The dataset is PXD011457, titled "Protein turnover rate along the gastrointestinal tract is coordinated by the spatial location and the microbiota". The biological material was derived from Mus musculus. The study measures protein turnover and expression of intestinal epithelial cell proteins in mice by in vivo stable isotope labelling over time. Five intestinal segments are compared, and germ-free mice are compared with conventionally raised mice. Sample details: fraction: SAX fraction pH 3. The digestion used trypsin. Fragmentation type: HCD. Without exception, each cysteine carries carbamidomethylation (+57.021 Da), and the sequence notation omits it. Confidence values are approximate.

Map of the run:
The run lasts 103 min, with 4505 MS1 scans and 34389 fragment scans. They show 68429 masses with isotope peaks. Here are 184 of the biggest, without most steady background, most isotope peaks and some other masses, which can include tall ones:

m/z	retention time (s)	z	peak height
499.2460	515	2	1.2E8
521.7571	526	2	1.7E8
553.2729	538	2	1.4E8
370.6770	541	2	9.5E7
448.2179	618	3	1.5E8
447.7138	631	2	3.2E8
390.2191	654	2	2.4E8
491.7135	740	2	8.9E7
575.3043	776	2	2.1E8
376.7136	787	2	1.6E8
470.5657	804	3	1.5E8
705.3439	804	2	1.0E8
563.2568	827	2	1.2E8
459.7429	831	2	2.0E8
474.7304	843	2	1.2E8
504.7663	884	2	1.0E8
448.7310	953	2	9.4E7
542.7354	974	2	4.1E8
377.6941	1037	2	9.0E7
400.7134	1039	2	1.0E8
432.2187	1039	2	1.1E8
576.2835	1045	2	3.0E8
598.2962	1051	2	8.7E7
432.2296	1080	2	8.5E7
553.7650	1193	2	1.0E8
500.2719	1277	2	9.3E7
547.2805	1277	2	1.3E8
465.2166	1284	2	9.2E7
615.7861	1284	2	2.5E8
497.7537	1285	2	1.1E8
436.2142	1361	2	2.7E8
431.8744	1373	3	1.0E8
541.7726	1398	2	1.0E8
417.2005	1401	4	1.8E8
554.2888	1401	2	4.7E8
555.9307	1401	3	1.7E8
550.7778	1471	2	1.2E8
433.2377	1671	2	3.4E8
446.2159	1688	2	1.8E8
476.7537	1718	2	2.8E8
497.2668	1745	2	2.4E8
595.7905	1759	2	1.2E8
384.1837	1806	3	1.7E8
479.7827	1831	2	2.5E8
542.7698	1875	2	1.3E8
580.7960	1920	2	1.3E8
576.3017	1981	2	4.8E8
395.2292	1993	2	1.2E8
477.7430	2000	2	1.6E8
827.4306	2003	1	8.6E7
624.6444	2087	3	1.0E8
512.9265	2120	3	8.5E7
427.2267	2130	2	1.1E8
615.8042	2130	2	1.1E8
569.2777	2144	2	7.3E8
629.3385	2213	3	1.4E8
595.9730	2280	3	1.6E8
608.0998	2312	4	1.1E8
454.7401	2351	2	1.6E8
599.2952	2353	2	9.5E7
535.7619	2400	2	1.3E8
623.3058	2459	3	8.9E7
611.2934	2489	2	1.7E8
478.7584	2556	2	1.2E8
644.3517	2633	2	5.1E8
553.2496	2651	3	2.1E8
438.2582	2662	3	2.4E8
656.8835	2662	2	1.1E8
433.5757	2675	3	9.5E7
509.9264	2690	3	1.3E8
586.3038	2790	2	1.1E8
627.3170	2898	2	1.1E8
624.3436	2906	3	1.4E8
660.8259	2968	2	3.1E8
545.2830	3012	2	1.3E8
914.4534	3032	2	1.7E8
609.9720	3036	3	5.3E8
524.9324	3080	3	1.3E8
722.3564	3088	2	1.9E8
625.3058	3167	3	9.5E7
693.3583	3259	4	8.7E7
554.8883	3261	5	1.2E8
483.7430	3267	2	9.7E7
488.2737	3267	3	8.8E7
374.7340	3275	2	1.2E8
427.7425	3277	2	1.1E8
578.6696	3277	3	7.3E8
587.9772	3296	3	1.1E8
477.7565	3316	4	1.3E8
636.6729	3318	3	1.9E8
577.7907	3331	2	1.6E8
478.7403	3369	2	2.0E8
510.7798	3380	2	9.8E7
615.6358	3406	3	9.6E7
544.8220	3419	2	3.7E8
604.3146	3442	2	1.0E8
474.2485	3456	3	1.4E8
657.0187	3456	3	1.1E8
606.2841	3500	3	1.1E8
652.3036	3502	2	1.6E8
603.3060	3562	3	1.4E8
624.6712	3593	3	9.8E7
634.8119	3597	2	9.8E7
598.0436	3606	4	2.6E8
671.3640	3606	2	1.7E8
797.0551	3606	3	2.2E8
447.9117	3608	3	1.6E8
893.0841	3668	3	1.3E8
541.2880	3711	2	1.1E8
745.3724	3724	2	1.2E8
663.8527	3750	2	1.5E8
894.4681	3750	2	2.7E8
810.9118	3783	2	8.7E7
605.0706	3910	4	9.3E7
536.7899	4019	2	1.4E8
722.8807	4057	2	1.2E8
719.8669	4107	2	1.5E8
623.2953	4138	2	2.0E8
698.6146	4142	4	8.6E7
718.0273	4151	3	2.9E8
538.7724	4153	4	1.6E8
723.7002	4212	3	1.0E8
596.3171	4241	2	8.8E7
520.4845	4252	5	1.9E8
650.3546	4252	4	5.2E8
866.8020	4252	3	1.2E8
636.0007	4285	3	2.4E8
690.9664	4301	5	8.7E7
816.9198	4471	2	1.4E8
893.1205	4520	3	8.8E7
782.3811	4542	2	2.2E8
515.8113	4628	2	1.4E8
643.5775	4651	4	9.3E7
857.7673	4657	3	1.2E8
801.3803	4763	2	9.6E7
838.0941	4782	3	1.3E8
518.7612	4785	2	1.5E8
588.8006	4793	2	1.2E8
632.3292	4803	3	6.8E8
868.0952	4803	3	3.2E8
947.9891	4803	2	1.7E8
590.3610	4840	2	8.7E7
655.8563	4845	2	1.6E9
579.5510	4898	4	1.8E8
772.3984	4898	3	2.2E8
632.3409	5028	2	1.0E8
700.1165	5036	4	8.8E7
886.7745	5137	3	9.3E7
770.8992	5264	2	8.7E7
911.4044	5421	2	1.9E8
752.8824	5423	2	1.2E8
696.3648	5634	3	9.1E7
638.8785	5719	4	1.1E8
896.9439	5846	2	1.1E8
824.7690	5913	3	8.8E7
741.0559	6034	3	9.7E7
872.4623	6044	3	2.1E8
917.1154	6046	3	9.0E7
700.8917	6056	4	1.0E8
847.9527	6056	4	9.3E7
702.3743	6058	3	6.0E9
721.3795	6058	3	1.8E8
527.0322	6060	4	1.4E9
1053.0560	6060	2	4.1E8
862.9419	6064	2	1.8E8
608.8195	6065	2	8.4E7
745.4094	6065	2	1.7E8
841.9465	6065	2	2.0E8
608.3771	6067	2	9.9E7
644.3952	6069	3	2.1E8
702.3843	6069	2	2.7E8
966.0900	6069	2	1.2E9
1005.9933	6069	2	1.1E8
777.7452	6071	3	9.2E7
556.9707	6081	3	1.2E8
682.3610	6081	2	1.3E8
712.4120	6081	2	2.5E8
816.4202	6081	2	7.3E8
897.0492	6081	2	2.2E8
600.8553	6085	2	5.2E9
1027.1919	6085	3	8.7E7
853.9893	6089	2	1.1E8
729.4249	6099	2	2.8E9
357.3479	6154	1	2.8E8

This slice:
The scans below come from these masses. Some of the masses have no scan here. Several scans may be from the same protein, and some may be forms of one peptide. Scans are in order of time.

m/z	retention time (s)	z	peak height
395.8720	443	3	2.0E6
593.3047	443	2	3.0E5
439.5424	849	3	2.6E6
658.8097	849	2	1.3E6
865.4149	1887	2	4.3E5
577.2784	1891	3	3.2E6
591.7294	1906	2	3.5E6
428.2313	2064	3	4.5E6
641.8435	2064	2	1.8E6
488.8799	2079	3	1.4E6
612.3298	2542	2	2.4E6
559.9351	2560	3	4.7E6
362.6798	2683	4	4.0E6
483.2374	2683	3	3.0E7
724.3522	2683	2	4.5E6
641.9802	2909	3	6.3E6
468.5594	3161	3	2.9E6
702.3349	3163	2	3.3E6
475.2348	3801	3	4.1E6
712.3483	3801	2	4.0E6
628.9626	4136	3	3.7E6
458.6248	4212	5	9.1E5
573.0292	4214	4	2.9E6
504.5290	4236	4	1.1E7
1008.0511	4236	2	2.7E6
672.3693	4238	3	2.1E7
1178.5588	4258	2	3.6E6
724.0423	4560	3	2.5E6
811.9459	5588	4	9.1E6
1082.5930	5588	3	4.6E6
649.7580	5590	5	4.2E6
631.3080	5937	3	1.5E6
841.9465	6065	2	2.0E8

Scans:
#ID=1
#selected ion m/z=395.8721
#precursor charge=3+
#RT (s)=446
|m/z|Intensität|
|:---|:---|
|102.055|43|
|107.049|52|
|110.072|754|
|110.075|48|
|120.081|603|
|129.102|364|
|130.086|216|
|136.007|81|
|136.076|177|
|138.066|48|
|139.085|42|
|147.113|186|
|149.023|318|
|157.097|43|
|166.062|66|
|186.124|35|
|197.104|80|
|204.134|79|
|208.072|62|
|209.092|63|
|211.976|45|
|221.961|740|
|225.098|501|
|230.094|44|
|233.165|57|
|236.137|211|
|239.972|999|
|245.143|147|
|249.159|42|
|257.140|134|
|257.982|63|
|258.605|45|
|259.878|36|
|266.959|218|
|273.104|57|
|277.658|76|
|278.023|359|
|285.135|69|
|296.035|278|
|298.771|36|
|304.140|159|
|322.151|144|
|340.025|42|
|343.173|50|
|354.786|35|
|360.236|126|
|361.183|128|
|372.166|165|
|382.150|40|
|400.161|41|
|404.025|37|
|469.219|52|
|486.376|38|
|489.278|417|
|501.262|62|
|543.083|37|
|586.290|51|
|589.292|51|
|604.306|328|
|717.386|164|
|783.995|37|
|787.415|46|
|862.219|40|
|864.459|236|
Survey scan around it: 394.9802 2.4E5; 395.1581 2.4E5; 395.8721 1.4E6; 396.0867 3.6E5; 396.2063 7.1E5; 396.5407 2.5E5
Matches:
1. PSHFLDERGK (0.99)
Protein: unspecific monooxygenase (Cyp2c65, Q148B1)
Explained peaks: 102.055 = imm. E; 110.072 = imm. H; 120.081 = imm. F; 129.102 = y1-H2O; 130.086 = y1-NH3; 147.113 = y1; 157.097 = a2; 186.124 = y2-H2O; 204.134 = y2; 236.137 = y4-H2O 2+; 245.143 = y4 2+; 304.140 = b3-H2O; 322.151 = b3; 343.173 = internal ERG; 360.236 = y3; 372.166 = internal SHF; 469.219 = b4; 489.278 = y4; 501.262 = y8 2+; 586.290 = y5-H2O; 604.306 = y5; 717.386 = y6; 864.459 = y7

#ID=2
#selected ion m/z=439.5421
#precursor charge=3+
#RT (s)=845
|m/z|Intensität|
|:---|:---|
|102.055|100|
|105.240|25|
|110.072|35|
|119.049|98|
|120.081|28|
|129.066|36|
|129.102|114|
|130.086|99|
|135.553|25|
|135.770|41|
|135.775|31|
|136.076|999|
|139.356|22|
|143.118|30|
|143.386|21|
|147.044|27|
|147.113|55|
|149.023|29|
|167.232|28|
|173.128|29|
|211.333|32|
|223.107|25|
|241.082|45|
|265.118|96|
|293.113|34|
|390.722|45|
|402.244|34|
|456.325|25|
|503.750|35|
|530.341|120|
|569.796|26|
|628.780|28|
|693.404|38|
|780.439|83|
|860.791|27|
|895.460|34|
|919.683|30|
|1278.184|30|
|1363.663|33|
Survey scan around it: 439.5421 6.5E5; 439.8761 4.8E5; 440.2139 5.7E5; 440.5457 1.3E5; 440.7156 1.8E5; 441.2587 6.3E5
Matches:
1. YEEDSYNRLK (0.99)
Protein: Farnesyl pyrophosphate synthase (Fdps, Q920E5)
Explained peaks: 102.055 = imm. E; 129.102 = y1-H2O; 130.086 = y1-NH3; 136.076 = imm. Y; 147.113 = y1; 265.118 = a2; 293.113 = b2; 390.722 = y6 2+; 503.750 = y8-H2O 2+; 530.341 = y4; 693.404 = y5; 780.439 = y6; 895.460 = y7

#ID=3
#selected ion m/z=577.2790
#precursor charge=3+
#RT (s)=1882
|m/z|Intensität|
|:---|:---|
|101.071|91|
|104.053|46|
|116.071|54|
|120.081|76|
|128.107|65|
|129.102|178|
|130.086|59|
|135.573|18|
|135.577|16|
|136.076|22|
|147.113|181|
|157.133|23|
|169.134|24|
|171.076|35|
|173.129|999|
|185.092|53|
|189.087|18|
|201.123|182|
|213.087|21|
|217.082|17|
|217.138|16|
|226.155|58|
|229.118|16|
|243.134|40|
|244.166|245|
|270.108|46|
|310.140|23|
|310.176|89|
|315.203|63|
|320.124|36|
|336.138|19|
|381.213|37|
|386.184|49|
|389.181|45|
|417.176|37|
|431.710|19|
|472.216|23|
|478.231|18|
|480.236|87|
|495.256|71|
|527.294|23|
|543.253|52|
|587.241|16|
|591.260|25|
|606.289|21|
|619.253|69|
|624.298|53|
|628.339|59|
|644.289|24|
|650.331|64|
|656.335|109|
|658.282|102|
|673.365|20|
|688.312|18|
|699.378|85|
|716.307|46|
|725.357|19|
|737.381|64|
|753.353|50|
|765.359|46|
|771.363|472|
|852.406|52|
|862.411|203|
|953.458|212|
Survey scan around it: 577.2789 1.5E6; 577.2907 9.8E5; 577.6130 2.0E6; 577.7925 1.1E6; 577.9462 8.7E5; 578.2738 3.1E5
Matches:
1. LAREGEDPPDGFMAPK (0.99)
Protein: Bifunctional 3'-phosphoadenosine 5'-phosphosulfate synthase 2 (Papss2, O88428)
Explained peaks: 104.053 = imm. M; 120.081 = imm. F; 129.102 = y1-H2O; 130.086 = y1-NH3; 147.113 = y1; 157.133 = a2; 226.155 = y2-H2O; 244.166 = y2; 270.108 = internal PDG; 310.140 = internal DPP; 315.203 = y3; 320.124 = internal DGF; 336.138 = internal GFM; 386.184 = b7 2+; 417.176 = internal PDGF; 431.710 = y8 2+; 472.216 = internal REGE; 480.236 = y9 2+; 527.294 = b5; 619.253 = internal PDGFMA; 628.339 = a6; 650.331 = y6; 656.335 = b6; 753.353 = b7-H2O; 765.359 = y7; 771.363 = b7; 862.411 = y8

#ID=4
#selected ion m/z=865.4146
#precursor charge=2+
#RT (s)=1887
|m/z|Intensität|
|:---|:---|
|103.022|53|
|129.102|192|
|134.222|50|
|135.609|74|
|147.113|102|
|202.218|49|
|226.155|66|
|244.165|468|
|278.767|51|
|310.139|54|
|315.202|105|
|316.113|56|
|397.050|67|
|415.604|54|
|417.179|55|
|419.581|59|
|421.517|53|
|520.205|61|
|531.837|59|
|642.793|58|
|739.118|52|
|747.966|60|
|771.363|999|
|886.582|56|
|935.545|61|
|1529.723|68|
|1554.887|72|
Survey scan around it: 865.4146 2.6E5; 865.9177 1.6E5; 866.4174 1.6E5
The same neutral mass as scan 3, in a different charge state and at about the same time. Shared peaks include that scan's b7, y1, y2 and y3.
Matches:
1. LAREGEDPPDGFMAPK (0.90)
Protein: Bifunctional 3'-phosphoadenosine 5'-phosphosulfate synthase 2 (Papss2, O88428)
Explained peaks: 129.102 = y1-H2O; 147.113 = y1; 226.155 = y2-H2O; 244.165 = y2; 310.139 = internal DPP; 315.202 = y3; 316.113 = internal EGE; 417.179 = internal PDGF; 642.793 = b12 2+; 771.363 = b7

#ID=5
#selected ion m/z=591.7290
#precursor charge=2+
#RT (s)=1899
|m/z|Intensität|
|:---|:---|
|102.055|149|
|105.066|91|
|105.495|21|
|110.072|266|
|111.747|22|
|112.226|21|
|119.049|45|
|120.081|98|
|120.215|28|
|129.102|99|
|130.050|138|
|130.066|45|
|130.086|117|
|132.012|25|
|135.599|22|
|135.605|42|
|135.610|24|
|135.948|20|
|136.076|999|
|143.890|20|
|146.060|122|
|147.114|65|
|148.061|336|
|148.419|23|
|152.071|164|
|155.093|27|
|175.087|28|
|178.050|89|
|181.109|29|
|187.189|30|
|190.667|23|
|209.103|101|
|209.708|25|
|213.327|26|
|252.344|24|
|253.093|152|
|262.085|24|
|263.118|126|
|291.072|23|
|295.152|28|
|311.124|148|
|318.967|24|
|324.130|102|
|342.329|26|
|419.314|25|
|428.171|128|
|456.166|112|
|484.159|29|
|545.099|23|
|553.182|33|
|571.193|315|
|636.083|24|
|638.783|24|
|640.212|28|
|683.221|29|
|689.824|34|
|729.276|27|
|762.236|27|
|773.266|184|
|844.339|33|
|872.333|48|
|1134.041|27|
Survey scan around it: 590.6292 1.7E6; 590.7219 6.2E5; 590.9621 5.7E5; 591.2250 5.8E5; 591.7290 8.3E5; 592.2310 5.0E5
Matches:
1. TCQDVDECR (0.60)
Protein: Multiple epidermal growth factor-like domains protein 6 (Megf6, Q80V70), if the peptide is right
Explained peaks: 102.055 = imm. E; 262.085 = b2

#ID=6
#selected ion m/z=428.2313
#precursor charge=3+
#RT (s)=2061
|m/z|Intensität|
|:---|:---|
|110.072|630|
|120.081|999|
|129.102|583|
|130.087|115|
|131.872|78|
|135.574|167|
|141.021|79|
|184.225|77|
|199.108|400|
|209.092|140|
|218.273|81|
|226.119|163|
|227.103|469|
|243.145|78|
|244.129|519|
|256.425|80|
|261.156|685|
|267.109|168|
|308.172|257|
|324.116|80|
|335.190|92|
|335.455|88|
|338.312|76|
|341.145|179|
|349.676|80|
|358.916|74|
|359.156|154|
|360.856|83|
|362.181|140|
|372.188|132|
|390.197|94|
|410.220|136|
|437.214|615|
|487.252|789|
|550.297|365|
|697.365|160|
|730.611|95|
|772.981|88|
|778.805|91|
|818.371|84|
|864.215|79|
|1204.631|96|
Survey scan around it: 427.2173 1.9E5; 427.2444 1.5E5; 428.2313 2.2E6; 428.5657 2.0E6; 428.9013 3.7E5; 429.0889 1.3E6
Matches:
1. GIHELFVPENK (0.99)
Protein: Bifunctional 3'-phosphoadenosine 5'-phosphosulfate synthase 2 (Papss2, O88428)
Explained peaks: 110.072 = imm. H; 120.081 = imm. F; 129.102 = y1-H2O; 130.087 = y1-NH3; 199.108 = internal PE-CO; 209.092 = internal PE-H2O; 227.103 = internal PE; 243.145 = y2-H2O; 244.129 = y4 2+; 261.156 = y2; 267.109 = internal HE; 308.172 = b3; 341.145 = internal PEN; 372.188 = y3-H2O; 390.197 = y3; 437.214 = b4; 487.252 = y4; 550.297 = b5; 697.365 = b6

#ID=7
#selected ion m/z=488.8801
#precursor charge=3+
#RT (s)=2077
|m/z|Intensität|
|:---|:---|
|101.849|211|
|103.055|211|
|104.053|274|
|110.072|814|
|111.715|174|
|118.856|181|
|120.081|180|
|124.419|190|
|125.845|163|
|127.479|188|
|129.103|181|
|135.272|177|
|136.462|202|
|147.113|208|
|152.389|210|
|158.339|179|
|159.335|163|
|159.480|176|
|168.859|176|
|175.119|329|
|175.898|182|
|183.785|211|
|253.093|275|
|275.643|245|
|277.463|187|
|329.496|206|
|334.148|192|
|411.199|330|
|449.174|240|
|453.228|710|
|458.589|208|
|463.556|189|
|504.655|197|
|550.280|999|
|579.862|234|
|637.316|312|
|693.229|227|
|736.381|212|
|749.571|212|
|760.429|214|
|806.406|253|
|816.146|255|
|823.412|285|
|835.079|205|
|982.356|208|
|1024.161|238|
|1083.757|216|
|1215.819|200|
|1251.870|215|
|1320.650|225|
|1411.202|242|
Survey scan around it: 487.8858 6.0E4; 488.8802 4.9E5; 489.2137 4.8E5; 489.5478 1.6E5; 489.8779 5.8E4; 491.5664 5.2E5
Matches:
1. EEMDHSVSPFMR (0.99)
Protein: Sulfotransferase 1 family member D1 (Sult1d1, Q3UZZ6)
Explained peaks: 104.053 = imm. M; 110.072 = imm. H; 120.081 = imm. F; 175.119 = y1; 275.643 = y4 2+; 411.199 = internal HSVS; 449.174 = b8-H2O 2+; 453.228 = y3; 550.280 = y4; 637.316 = y5; 736.381 = y6; 823.412 = y7

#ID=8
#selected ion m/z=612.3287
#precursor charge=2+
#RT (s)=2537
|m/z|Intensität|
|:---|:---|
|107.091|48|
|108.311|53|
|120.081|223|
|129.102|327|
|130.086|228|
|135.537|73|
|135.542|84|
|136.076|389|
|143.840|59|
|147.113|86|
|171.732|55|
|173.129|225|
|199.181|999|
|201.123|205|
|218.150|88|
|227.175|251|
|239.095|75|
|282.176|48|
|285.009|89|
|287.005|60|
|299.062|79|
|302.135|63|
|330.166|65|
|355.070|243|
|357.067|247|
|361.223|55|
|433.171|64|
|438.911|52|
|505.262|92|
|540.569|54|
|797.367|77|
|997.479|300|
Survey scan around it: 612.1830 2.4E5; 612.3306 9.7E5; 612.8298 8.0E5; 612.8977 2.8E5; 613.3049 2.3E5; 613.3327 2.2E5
Matches:
1. LISLEYGTEAK (0.99)
Protein: Sterile alpha motif domain-containing protein 9-like (Samd9l, Q69Z37)
Explained peaks: 129.102 = y1-H2O; 130.086 = y1-NH3; 136.076 = imm. Y; 147.113 = y1; 199.181 = a2; 201.123 = y2-NH3; 218.150 = y2; 227.175 = b2; 302.135 = internal TEA; 330.166 = y3-NH3; 505.262 = y5; 797.367 = y7; 997.479 = y9

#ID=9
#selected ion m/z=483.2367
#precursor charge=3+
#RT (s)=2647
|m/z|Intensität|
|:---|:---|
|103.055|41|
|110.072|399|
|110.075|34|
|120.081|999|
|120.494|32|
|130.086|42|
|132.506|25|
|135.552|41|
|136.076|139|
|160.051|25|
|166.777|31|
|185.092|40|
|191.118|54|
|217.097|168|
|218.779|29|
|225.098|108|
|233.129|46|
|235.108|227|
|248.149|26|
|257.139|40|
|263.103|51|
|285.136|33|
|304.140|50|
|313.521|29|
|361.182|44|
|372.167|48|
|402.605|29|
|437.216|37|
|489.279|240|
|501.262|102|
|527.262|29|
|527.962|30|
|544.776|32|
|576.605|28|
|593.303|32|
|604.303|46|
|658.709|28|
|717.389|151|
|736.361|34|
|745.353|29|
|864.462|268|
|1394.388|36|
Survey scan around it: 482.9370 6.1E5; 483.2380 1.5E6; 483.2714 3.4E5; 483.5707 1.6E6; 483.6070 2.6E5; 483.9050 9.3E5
Against scan 1, the neutral mass is about 262.09 Da heavier. The peaks in common include scan 1's y4, y5, y6, y7 and y8 2+.
Matches:
1. FDPSHFLDERGK (0.99)
Protein: unspecific monooxygenase (Cyp2c65, Q148B1)
Explained peaks: 110.072 = imm. H; 120.081 = imm. F; 130.086 = y1-NH3; 185.092 = internal PS; 225.098 = internal SH; 235.108 = a2; 257.139 = internal HF-CO; 263.103 = b2; 285.136 = internal HF; 372.167 = internal SHF; 489.279 = y4; 501.262 = y8 2+; 544.776 = y9 2+; 593.303 = y10 2+; 604.303 = y5; 717.389 = y6; 864.462 = y7

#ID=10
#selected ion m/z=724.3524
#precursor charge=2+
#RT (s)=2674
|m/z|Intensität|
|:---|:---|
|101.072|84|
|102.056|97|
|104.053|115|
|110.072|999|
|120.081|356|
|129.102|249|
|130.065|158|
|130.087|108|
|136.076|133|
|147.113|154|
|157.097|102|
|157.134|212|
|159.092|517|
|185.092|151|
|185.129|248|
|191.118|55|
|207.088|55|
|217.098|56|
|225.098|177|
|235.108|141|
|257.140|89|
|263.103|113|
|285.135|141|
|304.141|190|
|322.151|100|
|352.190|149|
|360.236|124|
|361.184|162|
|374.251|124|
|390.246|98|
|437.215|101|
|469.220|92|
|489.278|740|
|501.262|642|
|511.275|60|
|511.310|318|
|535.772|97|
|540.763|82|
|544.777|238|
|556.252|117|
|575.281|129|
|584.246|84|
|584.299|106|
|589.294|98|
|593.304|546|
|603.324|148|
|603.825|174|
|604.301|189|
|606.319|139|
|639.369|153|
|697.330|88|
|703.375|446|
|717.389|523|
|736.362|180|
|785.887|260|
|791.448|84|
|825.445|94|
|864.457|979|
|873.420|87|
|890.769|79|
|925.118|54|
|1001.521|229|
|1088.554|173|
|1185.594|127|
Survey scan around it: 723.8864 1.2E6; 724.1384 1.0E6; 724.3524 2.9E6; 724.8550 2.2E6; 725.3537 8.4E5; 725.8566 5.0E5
The same neutral mass as scan 9, in a different charge state and at about the same time. Shared peaks include that scan's b2, y4, y5, y6, y7, y8 2+, y9 2+ and y10 2+.
Matches:
1. FDPSHFLDERGK (0.99)
Protein: unspecific monooxygenase (Cyp2c65, Q148B1)
Explained peaks: 102.056 = imm. E; 110.072 = imm. H; 120.081 = imm. F; 129.102 = y1-H2O; 130.087 = y1-NH3; 147.113 = y1; 157.097 = internal PS-CO; 185.092 = internal PS; 207.088 = internal SH-H2O; 225.098 = internal SH; 235.108 = a2; 257.140 = internal HF-CO; 263.103 = b2; 285.135 = internal HF; 304.141 = internal PSH-H2O; 322.151 = internal PSH; 360.236 = y3; 469.220 = internal PSHF; 489.278 = y4; 501.262 = y8 2+; 535.772 = y9-H2O 2+; 544.777 = y9 2+; 556.252 = a5; 584.246 = b5; 584.299 = y10-H2O 2+; 593.304 = y10 2+; 604.301 = y5; 697.330 = internal PSHFLD; 717.389 = y6; 864.457 = y7; 1001.521 = y8; 1088.554 = y9; 1185.594 = y10

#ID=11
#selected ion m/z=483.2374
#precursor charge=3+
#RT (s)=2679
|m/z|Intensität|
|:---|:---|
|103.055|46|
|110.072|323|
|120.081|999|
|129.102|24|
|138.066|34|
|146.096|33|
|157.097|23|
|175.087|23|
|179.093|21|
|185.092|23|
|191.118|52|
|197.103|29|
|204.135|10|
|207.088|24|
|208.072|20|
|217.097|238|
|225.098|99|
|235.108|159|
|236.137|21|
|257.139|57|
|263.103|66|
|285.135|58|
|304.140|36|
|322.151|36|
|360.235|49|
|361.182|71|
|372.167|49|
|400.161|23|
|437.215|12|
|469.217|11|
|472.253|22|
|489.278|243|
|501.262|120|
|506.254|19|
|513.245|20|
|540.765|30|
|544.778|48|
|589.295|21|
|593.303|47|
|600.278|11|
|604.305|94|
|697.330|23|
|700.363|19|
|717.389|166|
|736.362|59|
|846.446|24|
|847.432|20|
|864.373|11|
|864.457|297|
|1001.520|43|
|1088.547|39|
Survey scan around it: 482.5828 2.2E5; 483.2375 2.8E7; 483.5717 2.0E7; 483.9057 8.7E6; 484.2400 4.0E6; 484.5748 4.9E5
The same neutral mass as scan 10, in a different charge state and at about the same time. Recurring here: scan 10's y5, y6, y7, y8, y8 2+, y9, y9 2+ and y10 2+.
Matches:
1. FDPSHFLDERGK (0.99)
Protein: unspecific monooxygenase (Cyp2c65, Q148B1)
Explained peaks: 110.072 = imm. H; 120.081 = imm. F; 129.102 = y1-H2O; 157.097 = internal PS-CO; 185.092 = internal PS; 197.103 = internal SH-CO; 204.135 = y2; 207.088 = internal SH-H2O; 225.098 = internal SH; 235.108 = a2; 236.137 = y4-H2O 2+; 257.139 = internal HF-CO; 263.103 = b2; 285.135 = internal HF; 304.140 = internal PSH-H2O; 322.151 = internal PSH; 360.235 = y3; 372.167 = internal SHF; 469.217 = internal PSHF; 472.253 = y4-NH3; 489.278 = y4; 501.262 = y8 2+; 513.245 = internal HFLD; 544.778 = y9 2+; 593.303 = y10 2+; 604.305 = y5; 697.330 = internal PSHFLD; 700.363 = y6-NH3; 717.389 = y6; 846.446 = y7-H2O; 847.432 = y7-NH3; 864.457 = y7; 1001.520 = y8; 1088.547 = y9

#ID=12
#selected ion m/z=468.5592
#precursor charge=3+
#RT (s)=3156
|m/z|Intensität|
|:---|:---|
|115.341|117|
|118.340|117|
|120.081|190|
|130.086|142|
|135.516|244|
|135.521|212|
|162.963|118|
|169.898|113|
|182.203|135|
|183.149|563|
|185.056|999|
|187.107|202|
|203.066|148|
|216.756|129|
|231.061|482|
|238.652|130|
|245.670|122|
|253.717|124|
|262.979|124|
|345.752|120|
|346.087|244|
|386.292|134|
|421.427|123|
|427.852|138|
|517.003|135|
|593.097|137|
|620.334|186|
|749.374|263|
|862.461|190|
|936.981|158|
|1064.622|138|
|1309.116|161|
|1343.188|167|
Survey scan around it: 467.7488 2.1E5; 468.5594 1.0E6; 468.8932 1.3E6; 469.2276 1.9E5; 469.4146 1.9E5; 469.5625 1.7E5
Matches:
1. DDDVPLEWRMK (0.99)
Protein: Bifunctional 3'-phosphoadenosine 5'-phosphosulfate synthase 2 (Papss2, O88428)
Explained peaks: 130.086 = y1-NH3; 203.066 = a2; 231.061 = b2; 346.087 = b3; 620.334 = y4; 749.374 = y5; 862.461 = y6

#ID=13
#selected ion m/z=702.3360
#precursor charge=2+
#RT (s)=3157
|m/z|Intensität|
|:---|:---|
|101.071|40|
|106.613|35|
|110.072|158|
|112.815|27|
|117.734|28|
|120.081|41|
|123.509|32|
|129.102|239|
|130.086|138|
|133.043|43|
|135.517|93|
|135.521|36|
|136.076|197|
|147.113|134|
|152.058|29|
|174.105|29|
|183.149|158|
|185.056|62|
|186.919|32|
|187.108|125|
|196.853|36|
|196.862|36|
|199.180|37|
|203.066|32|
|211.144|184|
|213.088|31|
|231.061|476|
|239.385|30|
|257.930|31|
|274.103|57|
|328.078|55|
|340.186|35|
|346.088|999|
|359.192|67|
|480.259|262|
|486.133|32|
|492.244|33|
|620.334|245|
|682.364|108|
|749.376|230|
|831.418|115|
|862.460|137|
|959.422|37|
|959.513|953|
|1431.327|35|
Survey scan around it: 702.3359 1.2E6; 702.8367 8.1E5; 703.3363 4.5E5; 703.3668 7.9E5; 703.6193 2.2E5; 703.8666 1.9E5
Same neutral mass as scan 12, in a different charge state and at about the same time. Recurring here: that scan's b2, b3, y4, y5 and y6.
Matches:
1. DDDVPLEWRMK (0.99)
Protein: Bifunctional 3'-phosphoadenosine 5'-phosphosulfate synthase 2 (Papss2, O88428)
Explained peaks: 129.102 = y1-H2O; 130.086 = y1-NH3; 147.113 = y1; 183.149 = internal PL-CO; 203.066 = a2; 211.144 = internal PL; 231.061 = b2; 328.078 = b3-H2O; 340.186 = internal PLE; 346.088 = b3; 480.259 = y7 2+; 620.334 = y4; 682.364 = internal PLEWR; 749.376 = y5; 862.460 = y6; 959.513 = y7

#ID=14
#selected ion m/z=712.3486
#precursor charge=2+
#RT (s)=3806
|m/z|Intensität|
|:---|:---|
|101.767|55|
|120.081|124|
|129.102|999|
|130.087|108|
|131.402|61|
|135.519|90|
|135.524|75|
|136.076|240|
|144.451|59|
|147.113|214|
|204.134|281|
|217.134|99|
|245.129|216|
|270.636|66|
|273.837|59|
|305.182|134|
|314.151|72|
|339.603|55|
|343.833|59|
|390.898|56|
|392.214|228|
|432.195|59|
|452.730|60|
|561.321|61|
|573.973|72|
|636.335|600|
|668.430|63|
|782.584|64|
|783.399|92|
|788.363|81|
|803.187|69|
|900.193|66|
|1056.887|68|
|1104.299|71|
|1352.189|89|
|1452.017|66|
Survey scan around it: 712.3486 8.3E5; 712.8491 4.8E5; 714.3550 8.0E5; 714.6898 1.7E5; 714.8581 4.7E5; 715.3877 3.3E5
Matches:
1. KSDYFFPFSTGK (0.99)
Protein: unspecific monooxygenase (Cyp2c65, Q148B1)
Explained peaks: 120.081 = imm. F; 129.102 = y1-H2O; 130.087 = y1-NH3; 136.076 = imm. Y; 147.113 = y1; 204.134 = y2; 217.134 = internal FP-CO; 245.129 = internal FP; 305.182 = y3; 392.214 = y4; 636.335 = y6; 783.399 = y7; 788.363 = b6

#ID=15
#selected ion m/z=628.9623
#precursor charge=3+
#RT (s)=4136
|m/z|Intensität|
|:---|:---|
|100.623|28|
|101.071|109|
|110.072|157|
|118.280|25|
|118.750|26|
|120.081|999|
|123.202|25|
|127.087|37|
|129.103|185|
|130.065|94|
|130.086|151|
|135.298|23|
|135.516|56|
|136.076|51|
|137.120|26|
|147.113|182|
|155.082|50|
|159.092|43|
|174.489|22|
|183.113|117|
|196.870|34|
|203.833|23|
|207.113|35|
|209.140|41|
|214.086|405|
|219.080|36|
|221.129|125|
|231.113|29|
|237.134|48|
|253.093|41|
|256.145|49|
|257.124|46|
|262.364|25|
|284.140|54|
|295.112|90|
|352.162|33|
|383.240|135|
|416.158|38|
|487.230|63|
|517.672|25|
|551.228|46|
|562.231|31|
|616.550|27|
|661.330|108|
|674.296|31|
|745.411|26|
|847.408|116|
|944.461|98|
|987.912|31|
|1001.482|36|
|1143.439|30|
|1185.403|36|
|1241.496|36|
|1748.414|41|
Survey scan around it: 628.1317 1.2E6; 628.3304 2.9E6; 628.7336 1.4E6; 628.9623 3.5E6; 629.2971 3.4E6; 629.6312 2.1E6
Matches:
1. FM(ox)AGQVSFGPWYDHVK (0.99)
Protein: Sulfotransferase 1 family member D1 (Sult1d1, Q3UZZ6)
Explained peaks: 101.071 = imm. Q; 110.072 = imm. H; 120.081 = imm. F; 127.087 = internal GP-CO; 129.103 = y1-H2O; 130.086 = y1-NH3; 136.076 = imm. Y; 147.113 = y1; 155.082 = internal GP; 159.092 = imm. W; 209.140 = internal HV-CO; 219.080 = internal M(ox)A; 231.113 = b2-CH4SO; 237.134 = internal HV; 253.093 = internal DH; 256.145 = internal PW-CO; 257.124 = internal AGQ; 284.140 = internal PW; 295.112 = b2; 352.162 = internal DHV; 383.240 = y3; 416.158 = internal YDH; 487.230 = b5-CH4SO; 551.228 = b5; 562.231 = internal PWYD; 661.330 = y5; 847.408 = y6; 944.461 = y7; 1001.482 = y8

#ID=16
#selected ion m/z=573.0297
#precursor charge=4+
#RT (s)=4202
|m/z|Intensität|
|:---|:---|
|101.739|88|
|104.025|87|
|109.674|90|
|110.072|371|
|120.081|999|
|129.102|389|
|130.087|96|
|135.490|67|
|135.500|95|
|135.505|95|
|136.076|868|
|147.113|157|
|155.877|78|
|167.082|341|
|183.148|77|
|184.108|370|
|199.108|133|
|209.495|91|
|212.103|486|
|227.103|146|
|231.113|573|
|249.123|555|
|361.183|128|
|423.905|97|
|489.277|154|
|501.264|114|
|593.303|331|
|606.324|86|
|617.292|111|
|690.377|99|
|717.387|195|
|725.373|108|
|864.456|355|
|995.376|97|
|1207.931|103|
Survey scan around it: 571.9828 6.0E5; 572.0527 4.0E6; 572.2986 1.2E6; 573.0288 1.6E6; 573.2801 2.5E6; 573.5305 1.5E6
Relative to scan 11, this peptide measures about 841.40 Da heavier. Recurring here: that scan's y4, y6, y7, y8 2+ and y10 2+.
Matches:
1. EFPNPEKFDPSHFLDERGK (0.90)
Protein: unspecific monooxygenase (Cyp2c65, Q148B1)
Explained peaks: 110.072 = imm. H; 120.081 = imm. F; 129.102 = y1-H2O; 130.087 = y1-NH3; 147.113 = y1; 184.108 = internal PN-CO; 199.108 = internal PE-CO; 212.103 = internal PN; 227.103 = internal PE; 249.123 = a2; 489.277 = y4; 501.264 = y8 2+; 593.303 = y10 2+; 617.292 = internal PEKFD; 717.387 = y6; 864.456 = y7

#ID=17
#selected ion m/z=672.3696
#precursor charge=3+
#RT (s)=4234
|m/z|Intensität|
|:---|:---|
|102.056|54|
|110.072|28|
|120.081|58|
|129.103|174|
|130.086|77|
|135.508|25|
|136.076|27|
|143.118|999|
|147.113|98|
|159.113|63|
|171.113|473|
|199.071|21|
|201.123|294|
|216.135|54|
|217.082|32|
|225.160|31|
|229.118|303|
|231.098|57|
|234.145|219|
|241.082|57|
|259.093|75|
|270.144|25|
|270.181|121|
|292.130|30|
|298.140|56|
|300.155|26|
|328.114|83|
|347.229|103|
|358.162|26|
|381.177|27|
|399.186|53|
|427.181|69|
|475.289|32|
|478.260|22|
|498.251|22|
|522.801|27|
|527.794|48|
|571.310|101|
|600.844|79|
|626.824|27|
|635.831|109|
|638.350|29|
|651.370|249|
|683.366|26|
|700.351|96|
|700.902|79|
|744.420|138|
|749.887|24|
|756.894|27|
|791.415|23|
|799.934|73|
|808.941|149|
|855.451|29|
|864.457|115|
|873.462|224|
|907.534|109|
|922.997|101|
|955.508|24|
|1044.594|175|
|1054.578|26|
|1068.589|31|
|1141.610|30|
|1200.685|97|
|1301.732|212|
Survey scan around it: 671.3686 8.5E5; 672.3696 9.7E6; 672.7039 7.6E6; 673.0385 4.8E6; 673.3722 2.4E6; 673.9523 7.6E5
Matches:
1. GIVEESVTGVHRLYQLSK (0.99)
Protein: S-adenosylhomocysteine hydrolase-like protein 1 (Ahcyl1, Q80SW1) (or a close relative)
Explained peaks: 102.056 = imm. E; 110.072 = imm. H; 129.103 = y1-H2O; 130.086 = y1-NH3; 136.076 = imm. Y; 143.118 = a2; 147.113 = y1; 171.113 = b2; 199.071 = internal ES-H2O; 201.123 = internal VT; 216.135 = y2-H2O; 217.082 = internal ES; 229.118 = internal VE; 231.098 = internal EE-CO; 234.145 = y2; 241.082 = internal EE-H2O; 259.093 = internal EE; 270.181 = b3; 292.130 = internal YQ; 347.229 = y3; 358.162 = internal VEE; 475.289 = y4; 522.801 = y8 2+; 600.844 = y10 2+; 638.350 = y5; 651.370 = y11 2+; 700.902 = y12 2+; 744.420 = y13 2+; 799.934 = y14-H2O 2+; 808.941 = y14 2+; 864.457 = y15-H2O 2+; 873.462 = y15 2+; 907.534 = y7; 922.997 = y16 2+; 1044.594 = y8; 1200.685 = y10; 1301.732 = y11

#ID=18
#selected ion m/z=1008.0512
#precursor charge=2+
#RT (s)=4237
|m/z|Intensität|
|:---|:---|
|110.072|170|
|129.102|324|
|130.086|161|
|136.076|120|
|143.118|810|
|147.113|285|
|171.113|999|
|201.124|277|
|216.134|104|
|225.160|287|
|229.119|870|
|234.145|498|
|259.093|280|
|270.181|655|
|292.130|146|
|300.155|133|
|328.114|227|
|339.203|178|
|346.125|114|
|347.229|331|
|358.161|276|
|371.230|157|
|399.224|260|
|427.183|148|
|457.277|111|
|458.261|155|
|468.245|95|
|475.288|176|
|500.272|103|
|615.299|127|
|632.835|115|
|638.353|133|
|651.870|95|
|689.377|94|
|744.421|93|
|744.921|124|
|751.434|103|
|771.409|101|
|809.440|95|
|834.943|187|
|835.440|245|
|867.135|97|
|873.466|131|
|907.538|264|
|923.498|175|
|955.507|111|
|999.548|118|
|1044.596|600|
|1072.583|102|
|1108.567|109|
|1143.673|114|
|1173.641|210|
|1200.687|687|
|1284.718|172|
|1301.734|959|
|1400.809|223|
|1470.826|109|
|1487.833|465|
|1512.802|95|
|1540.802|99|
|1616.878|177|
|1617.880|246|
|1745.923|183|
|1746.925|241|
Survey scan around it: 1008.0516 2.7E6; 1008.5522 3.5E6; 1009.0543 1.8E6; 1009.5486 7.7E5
The same neutral mass as scan 17, at another charge and at about the same time. Recurring here: scan 17's y4, y5, y7, y8, y10, y11, y13 2+ and y15 2+.
Matches:
1. GIVEESVTGVHRLYQLSK (0.99)
Protein: S-adenosylhomocysteine hydrolase-like protein 1 (Ahcyl1, Q80SW1) (or a close relative)
Explained peaks: 110.072 = imm. H; 129.102 = y1-H2O; 130.086 = y1-NH3; 136.076 = imm. Y; 143.118 = a2; 147.113 = y1; 171.113 = b2; 201.124 = internal VT; 216.134 = y2-H2O; 229.119 = internal VE; 234.145 = y2; 259.093 = internal EE; 270.181 = b3; 292.130 = internal YQ; 328.114 = internal EES-H2O; 346.125 = internal EES; 347.229 = y3; 358.161 = internal VEE; 371.230 = a4; 399.224 = b4; 457.277 = y4-H2O; 458.261 = y4-NH3; 475.288 = y4; 615.299 = b6; 632.835 = b12 2+; 638.353 = y5; 689.377 = b13 2+; 744.421 = y13 2+; 744.921 = y13 2+ iso1; 751.434 = y6; 834.943 = b15 2+; 835.440 = b15 2+ iso1; 873.466 = y15 2+; 907.538 = y7; 1044.596 = y8; 1108.567 = b11; 1143.673 = y9; 1200.687 = y10; 1284.718 = y11-NH3; 1301.734 = y11; 1400.809 = y12; 1487.833 = y13; 1540.802 = b14; 1616.878 = y14; 1617.880 = y14 iso1; 1745.923 = y15; 1746.925 = y15 iso1

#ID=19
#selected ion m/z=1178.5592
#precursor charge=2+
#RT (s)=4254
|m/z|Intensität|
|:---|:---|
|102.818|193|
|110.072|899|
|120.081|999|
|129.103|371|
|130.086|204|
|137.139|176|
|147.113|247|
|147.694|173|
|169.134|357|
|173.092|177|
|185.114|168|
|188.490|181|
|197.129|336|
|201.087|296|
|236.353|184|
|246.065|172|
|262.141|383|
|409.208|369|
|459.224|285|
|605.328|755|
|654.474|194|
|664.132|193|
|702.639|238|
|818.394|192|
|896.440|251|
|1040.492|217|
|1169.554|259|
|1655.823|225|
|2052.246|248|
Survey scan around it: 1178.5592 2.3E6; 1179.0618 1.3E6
Matches:
1. EAFTDHGEEFAGRGVFPVFDK selected as M+1 (0.90)
Protein: unspecific monooxygenase (Cyp2c65, Q148B1)
Explained peaks: 110.072 = imm. H; 120.081 = imm. F; 129.103 = y1-H2O; 130.086 = y1-NH3; 147.113 = y1; 169.134 = internal PV-CO; 173.092 = a2; 197.129 = internal PV; 201.087 = b2; 262.141 = y2; 409.208 = y3; 459.224 = internal PVFD; 605.328 = y5; 896.440 = y16 2+; 1169.554 = precursor-NH3 2+

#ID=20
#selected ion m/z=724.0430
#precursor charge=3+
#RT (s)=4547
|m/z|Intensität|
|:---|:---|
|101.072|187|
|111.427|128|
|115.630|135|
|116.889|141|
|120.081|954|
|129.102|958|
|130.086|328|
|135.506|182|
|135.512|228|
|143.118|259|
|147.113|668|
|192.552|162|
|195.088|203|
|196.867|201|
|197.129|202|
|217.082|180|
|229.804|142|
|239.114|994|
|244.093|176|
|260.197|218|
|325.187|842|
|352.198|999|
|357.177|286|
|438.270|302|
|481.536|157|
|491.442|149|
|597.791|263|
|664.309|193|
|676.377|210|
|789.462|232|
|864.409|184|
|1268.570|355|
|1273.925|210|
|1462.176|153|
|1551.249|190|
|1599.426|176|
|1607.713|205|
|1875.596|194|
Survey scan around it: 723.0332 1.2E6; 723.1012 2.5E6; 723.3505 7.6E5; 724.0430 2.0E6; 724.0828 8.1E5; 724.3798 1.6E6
Matches:
1. THLPVQLLPSSFWKNDCK (0.90)
Protein: Sulfotransferase 1 family member D1 (Sult1d1, Q3UZZ6)
Explained peaks: 101.072 = imm. Q; 120.081 = imm. F; 129.102 = y1-H2O; 130.086 = y1-NH3; 147.113 = y1; 197.129 = internal PV; 239.114 = b2; 325.187 = internal PVQ; 352.198 = b3; 438.270 = internal LPVQ; 664.309 = y5; 676.377 = b6; 789.462 = b7; 1268.570 = y10

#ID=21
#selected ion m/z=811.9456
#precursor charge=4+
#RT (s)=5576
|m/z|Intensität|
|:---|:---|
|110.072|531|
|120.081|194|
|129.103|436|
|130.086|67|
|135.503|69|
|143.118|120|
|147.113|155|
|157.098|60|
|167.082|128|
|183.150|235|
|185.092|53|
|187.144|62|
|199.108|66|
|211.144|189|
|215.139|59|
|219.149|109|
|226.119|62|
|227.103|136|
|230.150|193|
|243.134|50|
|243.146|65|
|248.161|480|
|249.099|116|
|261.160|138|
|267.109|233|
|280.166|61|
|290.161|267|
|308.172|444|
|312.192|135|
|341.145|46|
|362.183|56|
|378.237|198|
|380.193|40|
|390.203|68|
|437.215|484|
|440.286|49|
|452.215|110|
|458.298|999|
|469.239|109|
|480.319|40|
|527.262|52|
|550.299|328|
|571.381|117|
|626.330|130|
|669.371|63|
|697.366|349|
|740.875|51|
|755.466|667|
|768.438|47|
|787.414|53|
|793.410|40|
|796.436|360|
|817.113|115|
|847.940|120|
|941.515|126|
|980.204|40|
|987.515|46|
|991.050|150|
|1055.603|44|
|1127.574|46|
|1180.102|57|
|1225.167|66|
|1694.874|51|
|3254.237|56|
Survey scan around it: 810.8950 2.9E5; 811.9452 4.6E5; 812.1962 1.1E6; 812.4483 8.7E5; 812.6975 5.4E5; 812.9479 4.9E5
Relative to scan 6, the neutral mass is about 1962.08 Da heavier. Recurring here: scan 6's b3, b4, b5 and b6. Moved by the same mass, divided by the ion's charge: scan 6's y4 2+ to 1225.167 (y22 2+ here).
Matches:
1. GIHELFVPENKVDQIRAEAETLPSLPITK (0.90)
Protein: Bifunctional 3'-phosphoadenosine 5'-phosphosulfate synthase 2 (Papss2, O88428)
Explained peaks: 110.072 = imm. H; 120.081 = imm. F; 129.103 = y1-H2O; 130.086 = y1-NH3; 143.118 = a2; 147.113 = y1; 157.098 = internal PS-CO; 167.082 = internal PS-H2O; 183.150 = internal LP-CO; 185.092 = internal PS; 187.144 = internal TL-CO; 199.108 = internal PE-CO; 211.144 = internal LP; 215.139 = internal TL; 227.103 = internal PE; 230.150 = y2-H2O; 243.134 = internal EL; 243.146 = internal NK; 248.161 = y2; 249.099 = internal HE-H2O; 261.160 = internal LF; 267.109 = internal HE; 290.161 = b3-H2O; 308.172 = b3; 312.192 = internal TLP; 341.145 = internal PEN; 362.183 = internal IHE-H2O; 378.237 = y7 2+; 380.193 = internal IHE; 390.203 = internal ELF; 437.215 = b4; 440.286 = y4-H2O; 458.298 = y4; 469.239 = internal PENK; 527.262 = internal HELF; 550.299 = b5; 571.381 = y5; 669.371 = a6; 697.366 = b6; 755.466 = y7; 768.438 = a7; 796.436 = b7; 817.113 = y22 3+; 941.515 = y17 2+; 991.050 = y18 2+; 1180.102 = b21-H2O 2+; 1225.167 = y22 2+

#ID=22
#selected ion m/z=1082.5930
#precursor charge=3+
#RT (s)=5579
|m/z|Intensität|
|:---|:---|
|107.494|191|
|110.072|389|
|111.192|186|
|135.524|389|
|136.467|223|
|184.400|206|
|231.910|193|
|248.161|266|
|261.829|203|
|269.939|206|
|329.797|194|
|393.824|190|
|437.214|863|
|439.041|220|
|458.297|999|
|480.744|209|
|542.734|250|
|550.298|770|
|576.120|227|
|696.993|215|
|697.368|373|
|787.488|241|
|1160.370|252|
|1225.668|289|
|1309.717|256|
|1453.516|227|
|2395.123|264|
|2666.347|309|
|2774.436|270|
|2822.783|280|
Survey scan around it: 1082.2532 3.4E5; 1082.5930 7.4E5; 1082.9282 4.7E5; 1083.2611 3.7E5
Matches:
1. GIHELFVPENKVDQIRAEAETLPSLPITK selected as M+1 (0.50)
2. GIHELFVPEN(deam)KVDQIRAEAETLPSLPITK (0.05)
Protein: Bifunctional 3'-phosphoadenosine 5'-phosphosulfate synthase 2 (Papss2, O88428), if the peptide is right
Explained peaks (top candidate): 110.072 = imm. H; 248.161 = y2; 437.214 = b4; 458.297 = y4; 550.298 = b5; 697.368 = b6

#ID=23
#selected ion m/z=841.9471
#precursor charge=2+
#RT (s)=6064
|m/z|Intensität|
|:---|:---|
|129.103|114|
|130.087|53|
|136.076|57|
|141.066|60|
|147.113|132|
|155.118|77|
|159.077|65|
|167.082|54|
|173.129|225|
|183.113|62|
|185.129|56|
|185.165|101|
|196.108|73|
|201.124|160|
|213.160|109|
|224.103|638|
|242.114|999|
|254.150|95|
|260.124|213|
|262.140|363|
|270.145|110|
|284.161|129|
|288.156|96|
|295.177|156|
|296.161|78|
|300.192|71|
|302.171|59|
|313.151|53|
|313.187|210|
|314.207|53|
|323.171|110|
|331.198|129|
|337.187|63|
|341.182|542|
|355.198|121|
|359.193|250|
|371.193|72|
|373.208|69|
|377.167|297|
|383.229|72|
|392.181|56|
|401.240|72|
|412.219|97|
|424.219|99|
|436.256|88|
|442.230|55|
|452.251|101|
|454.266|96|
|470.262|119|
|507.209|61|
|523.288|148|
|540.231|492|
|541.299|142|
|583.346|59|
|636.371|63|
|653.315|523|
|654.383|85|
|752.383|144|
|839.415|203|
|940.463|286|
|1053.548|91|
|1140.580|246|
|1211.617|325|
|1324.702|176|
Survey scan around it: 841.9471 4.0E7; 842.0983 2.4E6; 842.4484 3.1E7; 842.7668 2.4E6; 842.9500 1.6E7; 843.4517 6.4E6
Matches:
1. GTTVIASLTSVLYDDK (0.99)
Protein: unspecific monooxygenase (Cyp2c65, Q148B1)
Explained peaks: 129.103 = y1-H2O; 130.087 = y1-NH3; 136.076 = imm. Y; 141.066 = b2-H2O; 147.113 = y1; 159.077 = b2; 173.129 = internal TV-CO; 183.113 = internal TV-H2O; 185.129 = internal IA; 185.165 = internal VI-CO; 201.124 = internal TV; 213.160 = internal VI; 242.114 = b3-H2O; 260.124 = b3; 262.140 = y2; 270.145 = internal TSV-H2O; 284.161 = internal TTV-H2O; 288.156 = internal TSV; 300.192 = internal SVL; 302.171 = internal TTV; 314.207 = internal TVI; 331.198 = a4; 341.182 = b4-H2O; 359.193 = b4; 373.208 = internal ASLT; 377.167 = y3; 392.181 = internal LYD; 401.240 = internal LTSV; 454.266 = b5-H2O; 507.209 = internal LYDD; 540.231 = y4; 653.315 = y5; 752.383 = y6; 839.415 = y7; 940.463 = y8; 1053.548 = y9; 1140.580 = y10; 1211.617 = y11; 1324.702 = y12

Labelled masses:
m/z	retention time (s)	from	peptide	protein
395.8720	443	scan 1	PSHFLDERGK	Cyp2c65
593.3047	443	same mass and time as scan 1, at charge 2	PSHFLDERGK	Cyp2c65
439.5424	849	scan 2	YEEDSYNRLK	Fdps
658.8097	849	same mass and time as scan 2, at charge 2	YEEDSYNRLK	Fdps
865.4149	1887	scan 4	LAREGEDPPDGFMAPK	Papss2
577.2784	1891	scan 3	LAREGEDPPDGFMAPK	Papss2
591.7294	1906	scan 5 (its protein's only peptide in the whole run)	TCQDVDECR (uncertain)	Megf6, if the peptide is right (rests on one peptide)
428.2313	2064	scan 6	GIHELFVPENK	Papss2
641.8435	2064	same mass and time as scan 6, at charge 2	GIHELFVPENK	Papss2
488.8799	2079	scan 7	EEMDHSVSPFMR	Sult1d1
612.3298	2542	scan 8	LISLEYGTEAK	Samd9l
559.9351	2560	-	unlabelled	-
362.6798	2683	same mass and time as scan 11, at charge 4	FDPSHFLDERGK	Cyp2c65
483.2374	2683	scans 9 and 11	FDPSHFLDERGK	Cyp2c65
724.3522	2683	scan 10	FDPSHFLDERGK	Cyp2c65
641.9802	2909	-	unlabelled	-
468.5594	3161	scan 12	DDDVPLEWRMK	Papss2
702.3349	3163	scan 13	DDDVPLEWRMK	Papss2
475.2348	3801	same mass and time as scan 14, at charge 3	KSDYFFPFSTGK	Cyp2c65
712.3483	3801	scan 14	KSDYFFPFSTGK	Cyp2c65
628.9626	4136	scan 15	FM(ox)AGQVSFGPWYDHVK	Sult1d1
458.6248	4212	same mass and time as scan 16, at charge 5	EFPNPEKFDPSHFLDERGK	Cyp2c65
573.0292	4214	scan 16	EFPNPEKFDPSHFLDERGK	Cyp2c65
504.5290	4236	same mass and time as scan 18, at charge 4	GIVEESVTGVHRLYQLSK	Ahcyl1 (or a close relative)
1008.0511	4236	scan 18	GIVEESVTGVHRLYQLSK	Ahcyl1 (or a close relative)
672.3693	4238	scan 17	GIVEESVTGVHRLYQLSK	Ahcyl1 (or a close relative)
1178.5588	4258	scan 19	EAFTDHGEEFAGRGVFPVFDK selected as M+1	Cyp2c65
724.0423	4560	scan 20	THLPVQLLPSSFWKNDCK	Sult1d1
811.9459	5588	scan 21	GIHELFVPENKVDQIRAEAETLPSLPITK	Papss2
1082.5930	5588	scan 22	GIHELFVPENKVDQIRAEAETLPSLPITK selected as M+1 (uncertain)	Papss2, if the peptide is right
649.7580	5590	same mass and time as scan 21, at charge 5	GIHELFVPENKVDQIRAEAETLPSLPITK	Papss2
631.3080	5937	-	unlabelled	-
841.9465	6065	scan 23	GTTVIASLTSVLYDDK	Cyp2c65

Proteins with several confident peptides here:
- Scans 1, 9, 10, 11, 14, 16, 19 and 23: 6 peptides of unspecific monooxygenase (Cyp2c65, Q148B1). These scans cover residues 85-105, 384-418 and 421-432 of its 490 residues.
- Scans 3, 4, 6, 12, 13 and 21: 4 peptides of Bifunctional 3'-phosphoadenosine 5'-phosphosulfate synthase 2 (Papss2, O88428). These scans cover residues 224-252, 456-466 and 590-605 of its 621 residues. Scan 22 may belong here too.
- Scans 7, 15 and 20: 3 peptides of Sulfotransferase 1 family member D1 (Sult1d1, Q3UZZ6). These scans cover residues 107-124, 162-177 and 246-257 of its 295 residues.